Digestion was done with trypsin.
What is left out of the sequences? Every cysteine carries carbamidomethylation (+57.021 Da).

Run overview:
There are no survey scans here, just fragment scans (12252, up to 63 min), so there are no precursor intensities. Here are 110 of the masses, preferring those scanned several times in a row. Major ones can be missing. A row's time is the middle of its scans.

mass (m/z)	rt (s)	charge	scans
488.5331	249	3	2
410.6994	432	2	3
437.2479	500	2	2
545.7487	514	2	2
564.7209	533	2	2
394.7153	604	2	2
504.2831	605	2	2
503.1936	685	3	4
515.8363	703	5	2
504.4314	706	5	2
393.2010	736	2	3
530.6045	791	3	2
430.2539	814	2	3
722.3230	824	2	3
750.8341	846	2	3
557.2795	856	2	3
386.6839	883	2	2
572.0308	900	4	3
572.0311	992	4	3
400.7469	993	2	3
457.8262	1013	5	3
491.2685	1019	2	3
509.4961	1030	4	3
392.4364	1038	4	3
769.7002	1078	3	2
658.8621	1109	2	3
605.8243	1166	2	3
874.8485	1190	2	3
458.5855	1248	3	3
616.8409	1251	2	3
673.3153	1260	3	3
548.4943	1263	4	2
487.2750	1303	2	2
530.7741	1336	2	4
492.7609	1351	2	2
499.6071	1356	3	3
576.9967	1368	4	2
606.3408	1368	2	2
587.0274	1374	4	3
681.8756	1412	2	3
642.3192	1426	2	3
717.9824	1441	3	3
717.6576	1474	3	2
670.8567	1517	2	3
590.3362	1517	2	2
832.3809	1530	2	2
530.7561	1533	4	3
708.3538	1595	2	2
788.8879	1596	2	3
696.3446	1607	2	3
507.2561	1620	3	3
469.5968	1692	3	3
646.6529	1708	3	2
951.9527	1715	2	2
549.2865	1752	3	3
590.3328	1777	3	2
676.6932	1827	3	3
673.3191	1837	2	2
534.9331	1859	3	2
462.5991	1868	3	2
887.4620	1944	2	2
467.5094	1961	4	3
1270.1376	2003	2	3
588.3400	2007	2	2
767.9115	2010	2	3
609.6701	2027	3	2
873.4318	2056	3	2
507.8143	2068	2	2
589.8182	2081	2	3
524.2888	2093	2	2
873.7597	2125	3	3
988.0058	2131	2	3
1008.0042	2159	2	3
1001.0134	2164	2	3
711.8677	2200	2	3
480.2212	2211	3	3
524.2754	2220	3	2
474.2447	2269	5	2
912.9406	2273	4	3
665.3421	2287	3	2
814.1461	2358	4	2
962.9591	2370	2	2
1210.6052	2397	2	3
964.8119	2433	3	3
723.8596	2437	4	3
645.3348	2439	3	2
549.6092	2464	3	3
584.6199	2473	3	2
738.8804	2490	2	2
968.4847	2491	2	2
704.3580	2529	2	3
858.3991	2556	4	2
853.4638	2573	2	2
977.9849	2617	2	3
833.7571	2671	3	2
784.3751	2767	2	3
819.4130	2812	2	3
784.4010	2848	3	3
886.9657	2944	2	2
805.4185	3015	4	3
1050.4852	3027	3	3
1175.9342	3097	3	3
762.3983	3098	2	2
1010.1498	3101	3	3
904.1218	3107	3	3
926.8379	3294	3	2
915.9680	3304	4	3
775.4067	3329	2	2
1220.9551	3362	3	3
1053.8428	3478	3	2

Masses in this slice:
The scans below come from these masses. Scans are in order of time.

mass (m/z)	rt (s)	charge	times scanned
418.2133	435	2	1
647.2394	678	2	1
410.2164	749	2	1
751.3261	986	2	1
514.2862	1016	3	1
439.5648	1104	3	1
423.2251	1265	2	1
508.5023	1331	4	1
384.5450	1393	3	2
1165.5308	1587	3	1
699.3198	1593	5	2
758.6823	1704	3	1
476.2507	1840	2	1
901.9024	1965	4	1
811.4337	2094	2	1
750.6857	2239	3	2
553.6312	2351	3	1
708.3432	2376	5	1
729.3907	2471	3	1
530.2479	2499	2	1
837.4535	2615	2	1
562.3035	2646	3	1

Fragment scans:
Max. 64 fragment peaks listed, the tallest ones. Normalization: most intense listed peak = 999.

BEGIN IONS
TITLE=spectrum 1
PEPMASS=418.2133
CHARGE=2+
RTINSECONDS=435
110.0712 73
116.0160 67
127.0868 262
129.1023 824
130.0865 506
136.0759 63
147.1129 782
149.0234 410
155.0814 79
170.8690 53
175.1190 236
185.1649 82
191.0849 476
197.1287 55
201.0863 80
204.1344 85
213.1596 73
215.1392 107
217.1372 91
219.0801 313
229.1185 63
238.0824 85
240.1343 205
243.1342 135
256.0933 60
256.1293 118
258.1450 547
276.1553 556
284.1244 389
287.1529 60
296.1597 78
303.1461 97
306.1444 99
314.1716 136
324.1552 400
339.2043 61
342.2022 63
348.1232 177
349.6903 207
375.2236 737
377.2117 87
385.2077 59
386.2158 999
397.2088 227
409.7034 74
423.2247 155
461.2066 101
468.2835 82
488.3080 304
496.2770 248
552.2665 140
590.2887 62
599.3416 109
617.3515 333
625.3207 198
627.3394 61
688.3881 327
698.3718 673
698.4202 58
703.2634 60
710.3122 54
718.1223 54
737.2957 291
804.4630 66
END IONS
Best match: M(+15.99)AEIVEK
Posterior probability: 0.99
Ions assigned: y1-H2O 129.1023, y1-NH3 130.0865, y1 147.1129, b2-CH4SO 155.0814, a2 191.0849, b2 219.0801, y2-H2O 258.1450, y2 276.1553, b3-CH4SO 284.1244, int(AEI-H2O) 296.1597, int(AEI) 314.1716, int(EIV) 342.2022, b3 348.1232, y3 375.2236, precursor-CH4SO(2+) 386.2158, b4-CH4SO 397.2088, precursor-NH3(2+) 409.7034, b4 461.2066, y4 488.3080, b5-CH4SO 496.2770, y5-H2O 599.3416, y5 617.3515, b6-CH4SO 625.3207, y6 688.3881

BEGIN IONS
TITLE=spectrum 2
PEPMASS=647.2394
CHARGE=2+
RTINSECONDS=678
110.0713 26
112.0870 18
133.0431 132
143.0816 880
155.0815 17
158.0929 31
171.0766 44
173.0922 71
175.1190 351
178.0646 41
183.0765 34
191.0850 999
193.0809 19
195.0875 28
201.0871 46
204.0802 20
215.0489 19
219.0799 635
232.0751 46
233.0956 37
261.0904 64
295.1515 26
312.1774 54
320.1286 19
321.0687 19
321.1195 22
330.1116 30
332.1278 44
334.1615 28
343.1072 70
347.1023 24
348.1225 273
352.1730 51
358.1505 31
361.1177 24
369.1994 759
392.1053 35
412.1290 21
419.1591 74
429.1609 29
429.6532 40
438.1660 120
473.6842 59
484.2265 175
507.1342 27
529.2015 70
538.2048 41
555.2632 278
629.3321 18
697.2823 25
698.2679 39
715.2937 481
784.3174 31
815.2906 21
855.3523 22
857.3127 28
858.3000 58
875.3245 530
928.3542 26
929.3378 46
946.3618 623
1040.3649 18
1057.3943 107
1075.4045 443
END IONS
Best match: SMEACCADGHR
Posterior probability: 0.99
Ions assigned: imm H 110.0713, imm R-NH3 112.0870, imm C(cam) 133.0431, y1-NH3 158.0929, int(EA-CO) 173.0922, y1 175.1190, int(EA-H2O) 183.0765, a2 191.0850, int(GH) 195.0875, int(EA) 201.0871, int(AC-CO) 204.0802, b2 219.0799, int(AC) 232.0751, int(ME-CO) 233.0956, int(ME) 261.0904, y2-NH3 295.1515, y2 312.1774, a3 320.1286, int(CC) 321.0687, b3-H2O 330.1116, int(MEA) 332.1278, int(EAC-H2O) 343.1072, int(CAD) 347.1023, b3 348.1225, y3-NH3 352.1730, y6(2+) 358.1505, int(EAC) 361.1177, y3 369.1994, int(ACC) 392.1053, b4 419.1591, y7-H2O(2+) 429.1609, y7-NH3(2+) 429.6532, y7(2+) 438.1660, y8(2+) 473.6842, y4 484.2265, int(CCAD) 507.1342, y9-H2O(2+) 529.2015, y9(2+) 538.2048, y5 555.2632, y6-H2O 697.2823, y6-NH3 698.2679, y6 715.2937, y7-H2O 857.3127, y7-NH3 858.3000, y7 875.3245, y8-H2O 928.3542, y8-NH3 929.3378, y8 946.3618, y9-H2O 1057.3943, y9 1075.4045

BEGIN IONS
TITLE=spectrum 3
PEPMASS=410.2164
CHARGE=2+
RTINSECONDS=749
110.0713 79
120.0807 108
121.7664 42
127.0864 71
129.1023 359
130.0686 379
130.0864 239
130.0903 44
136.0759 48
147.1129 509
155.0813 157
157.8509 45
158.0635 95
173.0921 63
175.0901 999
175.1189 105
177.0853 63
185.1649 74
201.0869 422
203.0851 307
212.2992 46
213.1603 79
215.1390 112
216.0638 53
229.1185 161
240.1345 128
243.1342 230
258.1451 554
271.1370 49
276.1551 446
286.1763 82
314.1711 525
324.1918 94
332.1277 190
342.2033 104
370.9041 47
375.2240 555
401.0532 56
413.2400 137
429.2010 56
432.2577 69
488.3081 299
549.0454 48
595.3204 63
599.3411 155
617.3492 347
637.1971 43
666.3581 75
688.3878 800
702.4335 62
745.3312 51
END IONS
Against scan 1, this peptide measures about 15.99 Da lighter. The peaks in common include scan 1's y1, y2, y3, y4, y5 and y6. Moved by the same mass: scan 1's b2 to 203.0851, b3 to 332.1277.
Best match: MAEIVEK
Posterior probability: 0.99
Ions assigned: y1-H2O 129.1023, y1-NH3 130.0864, y1 147.1129, int(AE-CO) 173.0921, a2 175.0901, int(IV-CO) 185.1649, int(AE) 201.0869, b2 203.0851, int(IV) 213.1603, int(EI-CO) 215.1390, int(VE) 229.1185, int(EI) 243.1342, y2-H2O 258.1451, y2 276.1551, int(AEI) 314.1711, int(EIV-H2O) 324.1918, b3 332.1277, int(EIV) 342.2033, y3 375.2240, int(AEIV) 413.2400, y4 488.3081, y5-H2O 599.3411, y5 617.3492, y6 688.3878

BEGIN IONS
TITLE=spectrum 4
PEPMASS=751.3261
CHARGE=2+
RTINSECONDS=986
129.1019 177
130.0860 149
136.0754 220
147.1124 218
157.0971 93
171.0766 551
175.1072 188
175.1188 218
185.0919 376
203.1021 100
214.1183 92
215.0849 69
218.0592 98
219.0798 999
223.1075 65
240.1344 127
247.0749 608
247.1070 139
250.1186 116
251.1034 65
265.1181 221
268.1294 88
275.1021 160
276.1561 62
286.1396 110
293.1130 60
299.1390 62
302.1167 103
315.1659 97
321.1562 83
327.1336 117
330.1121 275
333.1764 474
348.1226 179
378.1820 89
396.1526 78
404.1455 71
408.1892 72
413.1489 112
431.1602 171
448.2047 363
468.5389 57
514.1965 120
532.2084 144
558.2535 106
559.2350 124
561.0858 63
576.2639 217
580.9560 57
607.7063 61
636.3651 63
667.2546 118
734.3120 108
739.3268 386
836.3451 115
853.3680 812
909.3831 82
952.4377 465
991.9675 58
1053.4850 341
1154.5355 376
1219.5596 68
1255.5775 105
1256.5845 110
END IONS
Best match: DMTTTVNYQDGEK
Posterior probability: 0.99
Ions assigned: y1-H2O 129.1019, y1-NH3 130.0860, imm Y 136.0754, y1 147.1124, int(TT-CO) 175.1072, int(TT-H2O) 185.0919, int(TT) 203.1021, int(VN) 214.1183, a2 219.0798, b2 247.0749, y2 276.1561, y3-H2O 315.1659, b3-H2O 330.1121, y3 333.1764, b3 348.1226, b4-H2O 431.1602, y4 448.2047, b5-H2O 532.2084, y5-H2O 558.2535, y5-NH3 559.2350, y5 576.2639, y6 739.3268, y7-NH3 836.3451, y7 853.3680, y8 952.4377, y9 1053.4850, y10 1154.5355, y11 1255.5775, y11 M+1 1256.5845

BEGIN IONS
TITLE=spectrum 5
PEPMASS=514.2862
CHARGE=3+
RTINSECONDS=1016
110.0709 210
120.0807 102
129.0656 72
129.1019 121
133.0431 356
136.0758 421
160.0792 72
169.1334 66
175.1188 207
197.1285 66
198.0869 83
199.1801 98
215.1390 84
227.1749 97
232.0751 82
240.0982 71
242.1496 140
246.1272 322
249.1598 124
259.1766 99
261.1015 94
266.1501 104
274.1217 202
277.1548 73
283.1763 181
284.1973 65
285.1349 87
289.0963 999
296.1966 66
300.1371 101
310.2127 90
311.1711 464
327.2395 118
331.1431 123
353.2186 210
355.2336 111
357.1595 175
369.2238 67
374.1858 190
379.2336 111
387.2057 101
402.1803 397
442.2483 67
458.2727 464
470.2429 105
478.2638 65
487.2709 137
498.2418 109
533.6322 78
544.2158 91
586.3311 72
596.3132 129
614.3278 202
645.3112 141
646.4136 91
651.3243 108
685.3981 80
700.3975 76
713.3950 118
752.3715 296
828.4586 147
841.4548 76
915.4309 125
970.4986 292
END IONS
Best match: VR(+14.02)EQSVQEIPVSR
Posterior probability: 0.50
Runners-up: VRE(+14.02)QSVQEIPVSR (confidence 0.35)
Ions assigned, taking the likeliest candidate: y1 175.1188, y4 458.2727, a5 586.3311, b5-H2O 596.3132, b5 614.3278, a6 685.3981, y6 700.3975, b6 713.3950, y7 828.4586, b7 841.4548, b8 970.4986

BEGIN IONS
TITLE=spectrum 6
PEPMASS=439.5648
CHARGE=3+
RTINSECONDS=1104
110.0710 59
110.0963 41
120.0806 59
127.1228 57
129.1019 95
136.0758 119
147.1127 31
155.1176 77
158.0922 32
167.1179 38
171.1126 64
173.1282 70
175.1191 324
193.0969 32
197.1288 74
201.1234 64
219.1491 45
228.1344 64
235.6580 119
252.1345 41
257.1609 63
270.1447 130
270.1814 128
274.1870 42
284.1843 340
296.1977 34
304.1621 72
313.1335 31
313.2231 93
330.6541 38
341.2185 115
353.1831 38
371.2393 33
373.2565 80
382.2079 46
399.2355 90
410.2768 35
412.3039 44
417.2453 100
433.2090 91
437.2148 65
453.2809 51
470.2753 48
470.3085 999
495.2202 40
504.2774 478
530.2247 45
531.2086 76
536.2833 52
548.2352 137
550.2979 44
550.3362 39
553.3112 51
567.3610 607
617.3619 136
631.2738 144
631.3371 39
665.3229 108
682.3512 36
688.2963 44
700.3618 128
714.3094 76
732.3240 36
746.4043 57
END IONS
Best match: (+26.02)-KDYDTTPPVVR
Posterior probability: 0.90
Ions assigned: a1 127.1228, imm Y 136.0758, b1 155.1176, y1-NH3 158.0922, y1 175.1191, int(PV) 197.1288, y4(2+) 235.6580, b2-H2O 252.1345, y2-NH3 257.1609, b2 270.1447, y2 274.1870, y5(2+) 284.1843, int(PVV) 296.1977, y3 373.2565, b3 433.2090, y4-NH3 453.2809, y4 470.3085, b4-H2O 530.2247, b4-NH3 531.2086, b4 548.2352, y5-NH3 550.3362, y5 567.3610, b5-H2O 631.2738, b6-H2O 732.3240

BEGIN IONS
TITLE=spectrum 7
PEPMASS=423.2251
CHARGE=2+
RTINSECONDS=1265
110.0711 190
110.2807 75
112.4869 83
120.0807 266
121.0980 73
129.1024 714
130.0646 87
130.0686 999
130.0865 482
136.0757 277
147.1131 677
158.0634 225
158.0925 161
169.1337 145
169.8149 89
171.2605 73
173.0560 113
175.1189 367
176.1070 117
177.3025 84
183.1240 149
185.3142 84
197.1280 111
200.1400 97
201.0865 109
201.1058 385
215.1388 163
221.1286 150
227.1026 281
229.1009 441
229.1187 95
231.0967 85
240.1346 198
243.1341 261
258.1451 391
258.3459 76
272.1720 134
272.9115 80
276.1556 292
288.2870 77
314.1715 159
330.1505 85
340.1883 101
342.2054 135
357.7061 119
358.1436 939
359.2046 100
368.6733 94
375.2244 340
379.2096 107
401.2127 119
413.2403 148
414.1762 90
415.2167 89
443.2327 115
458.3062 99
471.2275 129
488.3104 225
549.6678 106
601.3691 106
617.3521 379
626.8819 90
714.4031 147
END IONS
Compared with scan 3, this peptide measures about 26.02 Da heavier. Shared peaks include that scan's y1, y2, y3, y4 and y5. Shifted by that mass: that scan's b2 to 229.1009, b3 to 358.1436.
Best match: (+26.02)-MAEIVEK
Posterior probability: 0.80
Ions assigned: y1-H2O 129.1024, a1 130.0686, y1-NH3 130.0865, y1 147.1131, b1 158.0634, int(AE) 201.0865, a2 201.1058, int(EI-CO) 215.1388, b2 229.1009, int(VE) 229.1187, int(EI) 243.1341, y2-H2O 258.1451, y2 276.1556, int(AEI) 314.1715, a3 330.1505, int(EIV) 342.2054, b3 358.1436, y3 375.2244, int(AEIV) 413.2403, a4 443.2327, b4 471.2275, y4 488.3104, y5 617.3521

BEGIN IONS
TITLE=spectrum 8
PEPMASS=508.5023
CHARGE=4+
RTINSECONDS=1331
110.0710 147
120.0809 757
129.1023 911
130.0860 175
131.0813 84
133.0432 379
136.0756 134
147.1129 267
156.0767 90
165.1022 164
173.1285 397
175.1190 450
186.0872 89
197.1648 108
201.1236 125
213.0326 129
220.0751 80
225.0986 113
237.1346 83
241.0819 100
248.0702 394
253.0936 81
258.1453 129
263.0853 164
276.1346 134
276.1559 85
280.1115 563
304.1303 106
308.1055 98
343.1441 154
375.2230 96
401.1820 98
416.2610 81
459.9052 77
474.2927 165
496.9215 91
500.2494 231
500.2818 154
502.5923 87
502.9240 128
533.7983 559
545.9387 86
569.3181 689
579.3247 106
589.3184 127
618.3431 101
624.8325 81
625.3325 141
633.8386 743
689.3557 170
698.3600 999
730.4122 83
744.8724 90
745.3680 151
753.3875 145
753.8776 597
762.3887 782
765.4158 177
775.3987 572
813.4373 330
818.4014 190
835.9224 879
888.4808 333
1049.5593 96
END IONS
Best match: LSCFQEEAPRPHYQLR
Posterior probability: 0.99
Ions assigned: imm H 110.0710, imm F 120.0809, imm C(cam) 133.0432, imm Y 136.0756, a2 173.1285, y1 175.1190, b2 201.1236, int(SC-CO) 220.0751, int(SC) 248.0702, int(FQ) 276.1346, int(CF-CO) 280.1115, int(CF) 308.1055, b3-H2O 343.1441, y3 416.2610, y8(2+) 533.7983, y9(2+) 569.3181, y4 579.3247, y10-H2O(2+) 624.8325, y10(2+) 633.8386, y11-H2O(2+) 689.3557, y11(2+) 698.3600, y12-H2O(2+) 753.3875, y12-NH3(2+) 753.8776, y12(2+) 762.3887, y6 813.4373, y13(2+) 835.9224, y8-NH3 1049.5593
Probably mixed in: KIWDVVEK (2+), giving y1 147.1129, y2 276.1559, y3 375.2230, y4 474.2927, y5 589.3184, y6 775.3987, y7 888.4808

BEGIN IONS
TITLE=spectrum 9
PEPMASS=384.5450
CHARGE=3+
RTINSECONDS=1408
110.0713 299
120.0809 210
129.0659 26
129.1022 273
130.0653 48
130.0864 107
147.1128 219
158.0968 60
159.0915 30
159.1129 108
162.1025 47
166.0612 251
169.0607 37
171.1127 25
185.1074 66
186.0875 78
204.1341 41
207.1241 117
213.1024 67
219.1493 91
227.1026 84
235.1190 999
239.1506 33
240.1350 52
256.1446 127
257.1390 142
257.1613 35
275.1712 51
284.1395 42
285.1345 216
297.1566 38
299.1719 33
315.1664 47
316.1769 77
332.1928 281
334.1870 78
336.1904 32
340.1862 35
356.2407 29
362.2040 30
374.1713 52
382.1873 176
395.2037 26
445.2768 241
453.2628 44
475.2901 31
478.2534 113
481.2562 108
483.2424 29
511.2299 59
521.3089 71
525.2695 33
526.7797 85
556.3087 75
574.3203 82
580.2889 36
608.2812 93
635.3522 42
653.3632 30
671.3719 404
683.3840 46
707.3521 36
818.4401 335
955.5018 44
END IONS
Best match: VPHFPEIGQK
Posterior probability: 0.99
Ions assigned: imm H 110.0713, imm F 120.0809, y1-H2O 129.1022, y1-NH3 130.0864, y1 147.1128, int(IG) 171.1127, int(GQ) 186.0875, int(PH-CO) 207.1241, int(PE) 227.1026, int(PH) 235.1190, int(HF-CO) 257.1390, y2-H2O 257.1613, y2 275.1712, int(HF) 285.1345, int(IGQ) 299.1719, y3-NH3 315.1664, b3-H2O 316.1769, y3 332.1928, b3 334.1870, y6(2+) 336.1904, int(PEI) 340.1862, int(FPE) 374.1713, int(PHF) 382.1873, y4 445.2768, a4 453.2628, y8(2+) 478.2534, b4 481.2562, int(HFPE) 511.2299, int(PEIGQ) 525.2695, y9(2+) 526.7797, y5-H2O 556.3087, y5 574.3203, int(PHFPE) 608.2812, y6-H2O 653.3632, y6 671.3719, b6 707.3521, y7 818.4401, y8 955.5018

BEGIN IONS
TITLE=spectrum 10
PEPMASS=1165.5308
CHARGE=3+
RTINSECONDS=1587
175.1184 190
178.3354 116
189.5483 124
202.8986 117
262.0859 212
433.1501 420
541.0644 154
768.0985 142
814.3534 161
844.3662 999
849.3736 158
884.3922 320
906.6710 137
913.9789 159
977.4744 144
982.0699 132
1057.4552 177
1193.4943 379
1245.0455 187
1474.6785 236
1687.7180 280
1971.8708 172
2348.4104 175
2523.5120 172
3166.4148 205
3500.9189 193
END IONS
Best match: TCGNIPDLDHGDVKPSVPPYHHGDSVEFSCR selected as M+2
Posterior probability: 0.60
Ions assigned: y1 175.1184, b2 262.0859, b4 433.1501, y14(2+) 844.3662, y7 884.3922, y10 1193.4943, y14 1687.7180

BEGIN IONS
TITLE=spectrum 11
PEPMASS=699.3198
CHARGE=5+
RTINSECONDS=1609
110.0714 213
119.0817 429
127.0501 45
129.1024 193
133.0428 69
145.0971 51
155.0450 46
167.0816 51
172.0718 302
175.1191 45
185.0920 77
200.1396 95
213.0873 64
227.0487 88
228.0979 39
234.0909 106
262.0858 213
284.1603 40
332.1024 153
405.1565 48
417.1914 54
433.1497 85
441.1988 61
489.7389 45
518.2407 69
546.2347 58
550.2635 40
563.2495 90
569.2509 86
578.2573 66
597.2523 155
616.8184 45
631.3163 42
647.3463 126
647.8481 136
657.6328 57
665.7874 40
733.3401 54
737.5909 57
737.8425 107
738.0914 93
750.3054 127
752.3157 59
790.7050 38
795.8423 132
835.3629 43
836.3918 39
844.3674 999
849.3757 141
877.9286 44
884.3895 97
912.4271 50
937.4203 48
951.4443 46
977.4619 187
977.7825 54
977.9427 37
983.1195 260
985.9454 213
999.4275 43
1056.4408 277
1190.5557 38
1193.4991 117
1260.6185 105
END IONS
Best match: TCGNIPDLDHGDVKPSVPPYHHGDSVEFSCR
Posterior probability: 0.99
Ions assigned: imm H 110.0714, imm C(cam) 133.0428, int(PS-H2O) 167.0816, int(GN) 172.0718, y1 175.1191, int(PS) 185.0920, int(PD) 213.0873, a2 234.0909, b2 262.0858, int(PSV) 284.1603, int(CGN) 332.1024, y3-NH3 405.1565, b4 433.1497, int(PDLD) 441.1988, a5 518.2407, b5 546.2347, y14(3+) 563.2495, y4 569.2509, int(PDLDH) 578.2573, y10(2+) 597.2523, y17(3+) 657.6328, y11(2+) 665.7874, y21(3+) 790.7050, y13(2+) 795.8423, y14-H2O(2+) 835.3629, y22(3+) 836.3918, y14(2+) 844.3674, y7 884.3895, y24(3+) 912.4271, y16(2+) 937.4203, y26(3+) 983.1195, y17(2+) 985.9454, y8 999.4275, y9 1056.4408, y10 1193.4991

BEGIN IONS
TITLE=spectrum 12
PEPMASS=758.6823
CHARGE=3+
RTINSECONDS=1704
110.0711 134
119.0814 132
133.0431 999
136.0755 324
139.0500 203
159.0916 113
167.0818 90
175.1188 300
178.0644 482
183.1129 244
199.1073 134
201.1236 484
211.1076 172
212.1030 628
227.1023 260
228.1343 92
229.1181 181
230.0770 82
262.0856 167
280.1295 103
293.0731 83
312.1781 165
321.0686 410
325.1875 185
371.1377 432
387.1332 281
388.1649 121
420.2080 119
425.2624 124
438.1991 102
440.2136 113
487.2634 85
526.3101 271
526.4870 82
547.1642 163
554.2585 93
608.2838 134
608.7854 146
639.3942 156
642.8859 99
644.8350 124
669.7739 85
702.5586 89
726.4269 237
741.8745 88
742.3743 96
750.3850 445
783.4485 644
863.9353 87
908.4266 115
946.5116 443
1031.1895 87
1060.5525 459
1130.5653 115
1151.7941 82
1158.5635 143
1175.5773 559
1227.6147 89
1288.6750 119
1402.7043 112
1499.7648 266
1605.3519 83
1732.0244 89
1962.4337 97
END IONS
Best match: not identified
Part of the spectrum fits: EVCCPEPNLNNYGSITLHR (3+), giving y1 175.1188, b2 229.1181, y2 312.1781, y3 425.2624, y4 526.3101, y5 639.3942, y6 726.4269, y7 783.4485, y8 946.5116, y9 1060.5525

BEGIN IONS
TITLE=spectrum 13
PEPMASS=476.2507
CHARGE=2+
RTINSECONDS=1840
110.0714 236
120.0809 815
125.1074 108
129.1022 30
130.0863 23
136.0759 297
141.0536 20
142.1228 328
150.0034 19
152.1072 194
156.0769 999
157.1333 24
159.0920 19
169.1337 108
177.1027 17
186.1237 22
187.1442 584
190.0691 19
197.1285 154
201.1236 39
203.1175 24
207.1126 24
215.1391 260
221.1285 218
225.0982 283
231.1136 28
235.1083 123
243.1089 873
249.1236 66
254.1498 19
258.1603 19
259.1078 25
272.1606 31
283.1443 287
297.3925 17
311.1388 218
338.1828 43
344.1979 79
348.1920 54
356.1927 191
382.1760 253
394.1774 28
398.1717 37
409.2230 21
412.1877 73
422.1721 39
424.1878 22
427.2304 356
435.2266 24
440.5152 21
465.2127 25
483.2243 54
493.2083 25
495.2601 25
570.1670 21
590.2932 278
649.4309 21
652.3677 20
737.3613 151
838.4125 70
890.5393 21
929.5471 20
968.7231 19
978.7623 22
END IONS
Best match: LTFYALSH
Posterior probability: 0.99
Ions assigned: imm H 110.0714, imm F 120.0809, imm Y 136.0759, y1 156.0769, a2 187.1442, b2-H2O 197.1285, int(LS) 201.1236, int(YA-CO) 207.1126, b2 215.1391, int(TF-CO) 221.1285, y2-H2O 225.0982, int(TF-H2O) 231.1136, int(YA) 235.1083, y2 243.1089, int(TF) 249.1236, int(ALS-H2O) 254.1498, int(ALS) 272.1606, int(FY-CO) 283.1443, int(FY) 311.1388, y3-H2O 338.1828, b3-H2O 344.1979, int(YAL) 348.1920, y3 356.1927, int(FYA) 382.1760, int(TFY-H2O) 394.1774, y4-H2O 409.2230, int(TFY) 412.1877, y4 427.2304, int(YALS) 435.2266, int(TFYA) 483.2243, int(FYAL) 495.2601, y5 590.2932, y6 737.3613, y7 838.4125

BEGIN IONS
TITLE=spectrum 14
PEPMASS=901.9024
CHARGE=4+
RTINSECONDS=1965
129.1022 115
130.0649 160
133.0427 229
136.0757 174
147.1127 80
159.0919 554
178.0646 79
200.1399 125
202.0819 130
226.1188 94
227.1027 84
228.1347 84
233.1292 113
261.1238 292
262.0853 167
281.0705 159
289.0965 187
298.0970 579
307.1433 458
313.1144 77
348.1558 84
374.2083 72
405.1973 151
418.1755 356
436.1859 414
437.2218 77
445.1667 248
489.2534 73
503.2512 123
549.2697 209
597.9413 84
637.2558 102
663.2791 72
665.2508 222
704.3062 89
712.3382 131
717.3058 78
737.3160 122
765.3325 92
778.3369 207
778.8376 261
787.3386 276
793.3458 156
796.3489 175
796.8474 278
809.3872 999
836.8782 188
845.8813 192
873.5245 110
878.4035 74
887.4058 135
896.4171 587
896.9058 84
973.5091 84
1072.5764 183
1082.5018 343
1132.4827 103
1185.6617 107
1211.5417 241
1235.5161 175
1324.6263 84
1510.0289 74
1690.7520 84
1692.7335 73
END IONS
Best match: CHFGYKPETDGPTTVTCQSNLEWSPYIECK
Posterior probability: 0.99
Ions assigned: y1-H2O 129.1022, a1 133.0427, imm Y 136.0757, y1 147.1127, imm W 159.0919, int(NL-CO) 200.1399, int(SN) 202.0819, int(PE) 227.1027, int(NL) 228.1347, int(PY-CO) 233.1292, int(PY) 261.1238, int(TC) 262.0853, int(CQ) 289.0965, b2 298.0970, y2 307.1433, y5-NH3(2+) 348.1558, int(PYI) 374.2083, y6(2+) 405.1973, y3-H2O 418.1755, y3 436.1859, b3 445.1667, int(PYIE) 503.2512, y4 549.2697, b16(3+) 597.9413, a5 637.2558, int(PYIEC) 663.2791, b5 665.2508, y5 712.3382, b13-NH3(2+) 737.3160, b14-H2O(2+) 787.3386, b6 793.3458, b14(2+) 796.3489, b14(2+) M+1 796.8474, y6 809.3872, b15-H2O(2+) 836.8782, b15(2+) 845.8813, y7-H2O 878.4035, b16-H2O(2+) 887.4058, y7 896.4171, y8 1082.5018, b20-NH3(2+) 1132.4827, y9 1211.5417, b10 1235.5161, y10 1324.6263, b15 1690.7520

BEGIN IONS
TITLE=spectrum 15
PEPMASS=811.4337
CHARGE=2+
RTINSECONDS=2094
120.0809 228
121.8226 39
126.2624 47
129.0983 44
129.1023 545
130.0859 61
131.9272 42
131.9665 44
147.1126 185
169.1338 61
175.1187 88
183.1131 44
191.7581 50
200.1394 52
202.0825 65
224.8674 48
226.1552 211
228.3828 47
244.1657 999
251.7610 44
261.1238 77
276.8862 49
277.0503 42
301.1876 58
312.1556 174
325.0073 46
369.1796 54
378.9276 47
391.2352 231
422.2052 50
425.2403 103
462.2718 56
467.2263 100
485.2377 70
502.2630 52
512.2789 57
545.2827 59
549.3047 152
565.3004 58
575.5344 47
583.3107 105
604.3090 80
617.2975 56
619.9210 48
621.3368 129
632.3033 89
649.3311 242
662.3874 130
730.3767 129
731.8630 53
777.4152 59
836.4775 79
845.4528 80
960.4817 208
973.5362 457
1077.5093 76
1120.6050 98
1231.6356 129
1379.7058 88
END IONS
Best match: KATSNFPVDLSAFPK
Posterior probability: 0.99
Ions assigned: imm F 120.0809, y1-H2O 129.1023, y1-NH3 130.0859, y1 147.1126, b2-NH3 183.1131, b2 200.1394, int(SN) 202.0825, y2-H2O 226.1552, y2 244.1657, b3 301.1876, int(PVD) 312.1556, y3 391.2352, int(PVDL) 425.2403, y4 462.2718, b5-NH3 485.2377, b5 502.2630, y5 549.3047, int(PVDLSA) 583.3107, a6 621.3368, b6-NH3 632.3033, b6 649.3311, y6 662.3874, y7 777.4152, b8 845.4528, b9 960.4817, y9 973.5362, y10 1120.6050, b12 1231.6356

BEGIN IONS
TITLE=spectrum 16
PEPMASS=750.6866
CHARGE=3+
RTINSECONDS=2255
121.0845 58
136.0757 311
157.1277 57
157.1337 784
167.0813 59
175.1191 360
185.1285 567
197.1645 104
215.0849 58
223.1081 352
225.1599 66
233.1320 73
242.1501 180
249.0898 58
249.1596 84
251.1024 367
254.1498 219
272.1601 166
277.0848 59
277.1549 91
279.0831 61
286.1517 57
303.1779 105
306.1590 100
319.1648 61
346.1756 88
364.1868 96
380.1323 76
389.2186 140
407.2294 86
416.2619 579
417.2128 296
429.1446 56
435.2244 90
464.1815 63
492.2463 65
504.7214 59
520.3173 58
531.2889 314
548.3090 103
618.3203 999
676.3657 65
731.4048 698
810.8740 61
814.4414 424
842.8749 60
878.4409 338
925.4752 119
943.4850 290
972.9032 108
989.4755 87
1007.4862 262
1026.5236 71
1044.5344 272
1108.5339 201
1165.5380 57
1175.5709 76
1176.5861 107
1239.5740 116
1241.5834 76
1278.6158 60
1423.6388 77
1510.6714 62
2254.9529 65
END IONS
Best match: ALSYLQSTM(+15.99)MTEM(+15.99)LSDLQR
Posterior probability: 0.90
Runners-up: ALSYLQSTMM(+15.99)TEM(+15.99)LSDLQR (confidence 0.05)
Ions assigned, taking the likeliest candidate: imm Y 136.0757, a2 157.1337, y1 175.1191, b2 185.1285, int(SY-CO) 223.1081, int(LQ) 242.1501, int(TM(+15.99)) 249.0898, int(YL-CO) 249.1596, int(SY) 251.1024, b3-H2O 254.1498, b3 272.1601, int(EM(+15.99)) 277.0848, int(YL) 277.1549, int(M(+15.99)M) 279.0831, y2-NH3 286.1517, y2 303.1779, int(LSY-H2O) 346.1756, int(LSY) 364.1868, int(TM(+15.99)M) 380.1323, a4 407.2294, y3 416.2619, b4-H2O 417.2128, b4 435.2244, int(QSTM(+15.99)) 464.1815, int(SYLQ) 492.2463, a5 520.3173, y4 531.2889, b5 548.3090, y5 618.3203, b6 676.3657, y6 731.4048, y7-CH4SO 814.4414, y14-H2O(2+) 842.8749, y7 878.4409, y8-CH4SO 943.4850, y8-H2O 989.4755, y8 1007.4862, y9-CH4SO 1044.5344, y9 1108.5339, y10-CH4SO 1175.5709, y10 1239.5740

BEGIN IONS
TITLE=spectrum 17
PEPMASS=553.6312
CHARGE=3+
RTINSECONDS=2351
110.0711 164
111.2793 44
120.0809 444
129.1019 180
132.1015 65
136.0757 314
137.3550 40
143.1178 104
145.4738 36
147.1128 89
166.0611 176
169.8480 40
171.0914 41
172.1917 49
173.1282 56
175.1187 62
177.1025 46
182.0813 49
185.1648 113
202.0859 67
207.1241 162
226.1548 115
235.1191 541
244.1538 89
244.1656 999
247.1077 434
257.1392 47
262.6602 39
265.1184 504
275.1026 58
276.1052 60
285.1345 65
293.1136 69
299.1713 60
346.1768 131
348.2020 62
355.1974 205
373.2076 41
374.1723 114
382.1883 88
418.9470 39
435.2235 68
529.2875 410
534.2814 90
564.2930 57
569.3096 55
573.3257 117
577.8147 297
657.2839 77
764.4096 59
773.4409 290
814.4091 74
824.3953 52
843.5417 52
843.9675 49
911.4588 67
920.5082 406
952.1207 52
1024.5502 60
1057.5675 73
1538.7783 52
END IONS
Best match: EYVLPHFSISIEPK
Posterior probability: 0.99
Ions assigned: imm H 110.0711, imm F 120.0809, y1-H2O 129.1019, imm Y 136.0757, y1 147.1128, int(PH-CO) 207.1241, y2-H2O 226.1548, int(PH) 235.1191, y2 244.1656, int(HF-CO) 257.1392, a2 265.1184, b2-H2O 275.1026, int(HF) 285.1345, b2 293.1136, int(LPH) 348.2020, y3-H2O 355.1974, y3 373.2076, b3-H2O 374.1723, int(PHF) 382.1883, int(FSIS) 435.2235, y9(2+) 529.2875, y5 573.3257, y10(2+) 577.8147, y7 773.4409, y8 920.5082, y9 1057.5675

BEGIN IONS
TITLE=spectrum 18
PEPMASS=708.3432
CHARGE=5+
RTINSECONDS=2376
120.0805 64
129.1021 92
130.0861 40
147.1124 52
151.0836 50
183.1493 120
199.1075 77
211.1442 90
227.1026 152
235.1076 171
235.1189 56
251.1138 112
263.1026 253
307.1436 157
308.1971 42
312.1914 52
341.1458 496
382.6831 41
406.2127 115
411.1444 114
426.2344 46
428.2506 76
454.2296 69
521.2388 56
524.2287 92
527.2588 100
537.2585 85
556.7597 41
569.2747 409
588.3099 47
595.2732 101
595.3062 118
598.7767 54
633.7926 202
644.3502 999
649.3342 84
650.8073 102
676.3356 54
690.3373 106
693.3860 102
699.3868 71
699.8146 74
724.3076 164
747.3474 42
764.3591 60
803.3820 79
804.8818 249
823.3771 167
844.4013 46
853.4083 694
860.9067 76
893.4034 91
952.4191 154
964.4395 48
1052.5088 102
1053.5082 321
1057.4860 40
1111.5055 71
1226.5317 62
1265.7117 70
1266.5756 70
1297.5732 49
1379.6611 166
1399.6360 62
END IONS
Best match: (+26.02)-SHCIAEVEKDAIPENLPPLTADFAEDKDVCK
Posterior probability: 0.75
Ions assigned: imm F 120.0805, y1-H2O 129.1021, y1-NH3 130.0861, y1 147.1124, int(IP-CO) 183.1493, int(PE-CO) 199.1075, int(IP) 211.1442, int(PE) 227.1026, int(DF-CO) 235.1076, b2 251.1138, int(DF) 263.1026, y2 307.1436, int(LPP) 308.1971, int(PLT) 312.1914, int(PEN) 341.1458, y6(2+) 382.6831, y3 406.2127, b3 411.1444, int(KDAI) 428.2506, int(IPEN) 454.2296, y4 521.2388, b4 524.2287, y15(3+) 569.2747, int(PPLTAD) 595.3062, b11(2+) 633.7926, y5 649.3342, b18(3+) 676.3356, b12(2+) 690.3373, y12(2+) 699.8146, b6 724.3076, y6 764.3591, b14(2+) 803.3820, y14(2+) 804.8818, b7 823.3771, y15-H2O(2+) 844.4013, y15(2+) 853.4083, y7 893.4034, b8 952.4191, y8 964.4395, y9 1111.5055, y10 1226.5317, b11 1266.5756, y11 1297.5732, b12 1379.6611

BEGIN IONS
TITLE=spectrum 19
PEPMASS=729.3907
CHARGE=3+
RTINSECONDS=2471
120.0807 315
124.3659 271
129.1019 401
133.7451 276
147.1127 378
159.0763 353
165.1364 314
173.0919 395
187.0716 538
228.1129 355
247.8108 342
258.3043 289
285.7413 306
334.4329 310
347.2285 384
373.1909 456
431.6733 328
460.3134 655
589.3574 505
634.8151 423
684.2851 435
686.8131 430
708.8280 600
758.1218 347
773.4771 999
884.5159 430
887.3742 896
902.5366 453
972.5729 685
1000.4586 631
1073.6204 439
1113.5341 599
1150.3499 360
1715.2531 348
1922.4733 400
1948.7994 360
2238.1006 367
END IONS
Best match: N(+0.98)AQGEEKEILTAQALELSLK
Posterior probability: 0.95
Ions assigned: y1-H2O 129.1019, y1 147.1127, a2 159.0763, int(TA) 173.0919, b2 187.0716, y3 347.2285, y4 460.3134, y5 589.3574, y7 773.4771, y8-NH3 884.5159, b8 887.3742, y9 972.5729, b9 1000.4586, y10 1073.6204, b10 1113.5341

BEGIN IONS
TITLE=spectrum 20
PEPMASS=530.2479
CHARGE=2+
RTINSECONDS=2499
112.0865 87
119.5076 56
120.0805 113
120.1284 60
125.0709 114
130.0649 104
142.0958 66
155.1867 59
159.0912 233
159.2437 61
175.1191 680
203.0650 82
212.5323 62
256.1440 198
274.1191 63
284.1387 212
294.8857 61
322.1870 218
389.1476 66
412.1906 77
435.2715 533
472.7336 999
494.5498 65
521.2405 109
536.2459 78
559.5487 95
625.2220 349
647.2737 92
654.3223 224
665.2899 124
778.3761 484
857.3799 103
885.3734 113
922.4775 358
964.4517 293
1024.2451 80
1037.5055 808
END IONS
Best match: DSWVDIFR, carrying a sodium ion in place of a proton (+21.982 Da) at an undetermined site
Posterior probability: 0.90
Ions assigned: imm R-NH3 112.0865, imm F 120.0805, imm W 159.0912, y1 175.1191, b2 203.0650, int(SW) 274.1191, y2 322.1870, b3 389.1476, y3 435.2715, y7(2+) 472.7336, precursor-H2O(2+) 521.2405, int(WVD(+21.98)I) 536.2459, b5 625.2220, y5-NH3 654.3223, a7 857.3799, b7 885.3734

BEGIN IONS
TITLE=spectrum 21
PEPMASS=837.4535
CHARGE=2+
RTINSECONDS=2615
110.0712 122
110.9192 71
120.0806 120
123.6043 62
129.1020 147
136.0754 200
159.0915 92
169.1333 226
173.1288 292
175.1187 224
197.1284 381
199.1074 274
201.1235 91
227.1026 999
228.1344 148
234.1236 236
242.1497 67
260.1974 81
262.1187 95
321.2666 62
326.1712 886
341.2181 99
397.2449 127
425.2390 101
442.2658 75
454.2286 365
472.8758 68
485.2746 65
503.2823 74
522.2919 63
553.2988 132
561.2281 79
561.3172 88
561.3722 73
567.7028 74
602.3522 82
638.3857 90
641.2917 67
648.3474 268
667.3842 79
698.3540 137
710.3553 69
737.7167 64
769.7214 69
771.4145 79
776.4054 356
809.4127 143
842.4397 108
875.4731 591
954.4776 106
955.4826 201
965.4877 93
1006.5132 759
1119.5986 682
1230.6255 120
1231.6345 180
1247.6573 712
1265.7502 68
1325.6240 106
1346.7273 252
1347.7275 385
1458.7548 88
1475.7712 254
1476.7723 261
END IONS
Best match: VPEVQLMVQSSWLR selected as M+2
Posterior probability: 0.99
Ions assigned: imm W 159.0915, a2 169.1333, y1 175.1187, b2 197.1284, int(PE-CO) 199.1074, int(PE) 227.1026, int(VQ) 228.1344, int(QL) 242.1497, b3 326.1712, int(VQL) 341.2181, a4 397.2449, b4 425.2390, int(PEVQ) 454.2286, b5 553.2988, y4 561.3172, y5 648.3474, int(PEVQLM) 698.3540, y6 776.4054, y7 875.4731, y8 1006.5132, y9 1119.5986, y10-NH3 1230.6255, y10-NH3 M+1 1231.6345, y10 1247.6573, y11 1346.7273, y11 M+1 1347.7275, y12-NH3 1458.7548, y12 1475.7712, y12 M+1 1476.7723

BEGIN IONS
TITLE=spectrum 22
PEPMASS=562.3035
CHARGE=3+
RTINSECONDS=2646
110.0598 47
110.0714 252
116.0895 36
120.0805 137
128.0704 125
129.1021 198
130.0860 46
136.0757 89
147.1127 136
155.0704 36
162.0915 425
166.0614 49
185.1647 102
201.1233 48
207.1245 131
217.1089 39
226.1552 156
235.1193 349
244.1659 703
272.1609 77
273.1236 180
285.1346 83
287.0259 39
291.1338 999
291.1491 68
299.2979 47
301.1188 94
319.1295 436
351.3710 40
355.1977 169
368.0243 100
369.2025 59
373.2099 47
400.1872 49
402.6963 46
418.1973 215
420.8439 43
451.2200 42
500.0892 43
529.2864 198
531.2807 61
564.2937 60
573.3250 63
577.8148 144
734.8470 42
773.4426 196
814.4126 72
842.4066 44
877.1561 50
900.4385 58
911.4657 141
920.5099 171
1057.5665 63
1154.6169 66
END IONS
Relative to scan 17, the neutral mass is about 26.02 Da heavier. Recurring here: scan 17's y2, y3, y5, y7, y8, y9, y9(2+) and y10(2+). Shifted by that mass: scan 17's b2 to 319.1295.
Best match: (+26.02)-EYVLPHFSISIEPK
Posterior probability: 0.85
Ions assigned: imm H 110.0714, imm F 120.0805, a1 128.0704, y1-H2O 129.1021, y1-NH3 130.0860, imm Y 136.0757, y1 147.1127, int(SI) 201.1233, int(PH-CO) 207.1245, y2-H2O 226.1552, int(PH) 235.1193, y2 244.1659, int(HF) 285.1346, a2 291.1338, b2-H2O 301.1188, b2 319.1295, y3-H2O 355.1977, y3 373.2099, b3-H2O 400.1872, b3 418.1973, y9(2+) 529.2864, b4 531.2807, y5 573.3250, y10(2+) 577.8148, y7 773.4426, y8 920.5099, y9 1057.5665, y10 1154.6169

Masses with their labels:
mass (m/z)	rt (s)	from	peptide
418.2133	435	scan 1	M(+15.99)AEIVEK
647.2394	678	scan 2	SMEACCADGHR
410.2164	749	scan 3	MAEIVEK
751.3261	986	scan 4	DMTTTVNYQDGEK
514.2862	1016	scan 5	VR(+14.02)EQSVQEIPVSR (site uncertain)
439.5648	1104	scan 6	(+26.02)-KDYDTTPPVVR
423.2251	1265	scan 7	(+26.02)-MAEIVEK (uncertain)
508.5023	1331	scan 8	LSCFQEEAPRPHYQLR
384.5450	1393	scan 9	VPHFPEIGQK
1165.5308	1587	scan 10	TCGNIPDLDHGDVKPSVPPYHHGDSVEFSCR selected as M+2 (uncertain)
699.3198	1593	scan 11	TCGNIPDLDHGDVKPSVPPYHHGDSVEFSCR
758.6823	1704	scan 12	no label
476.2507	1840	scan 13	LTFYALSH
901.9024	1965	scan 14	CHFGYKPETDGPTTVTCQSNLEWSPYIECK
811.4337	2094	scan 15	KATSNFPVDLSAFPK
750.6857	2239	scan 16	ALSYLQSTM(+15.99)MTEM(+15.99)LSDLQR (site uncertain)
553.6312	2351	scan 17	EYVLPHFSISIEPK
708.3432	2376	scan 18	(+26.02)-SHCIAEVEKDAIPENLPPLTADFAEDKDVCK (uncertain)
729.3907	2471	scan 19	N(+0.98)AQGEEKEILTAQALELSLK
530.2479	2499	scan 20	DSWVDIFR with a sodium ion in place of a proton (+21.982 Da); the site is not settled
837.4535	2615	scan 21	VPEVQLMVQSSWLR selected as M+2
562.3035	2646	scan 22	(+26.02)-EYVLPHFSISIEPK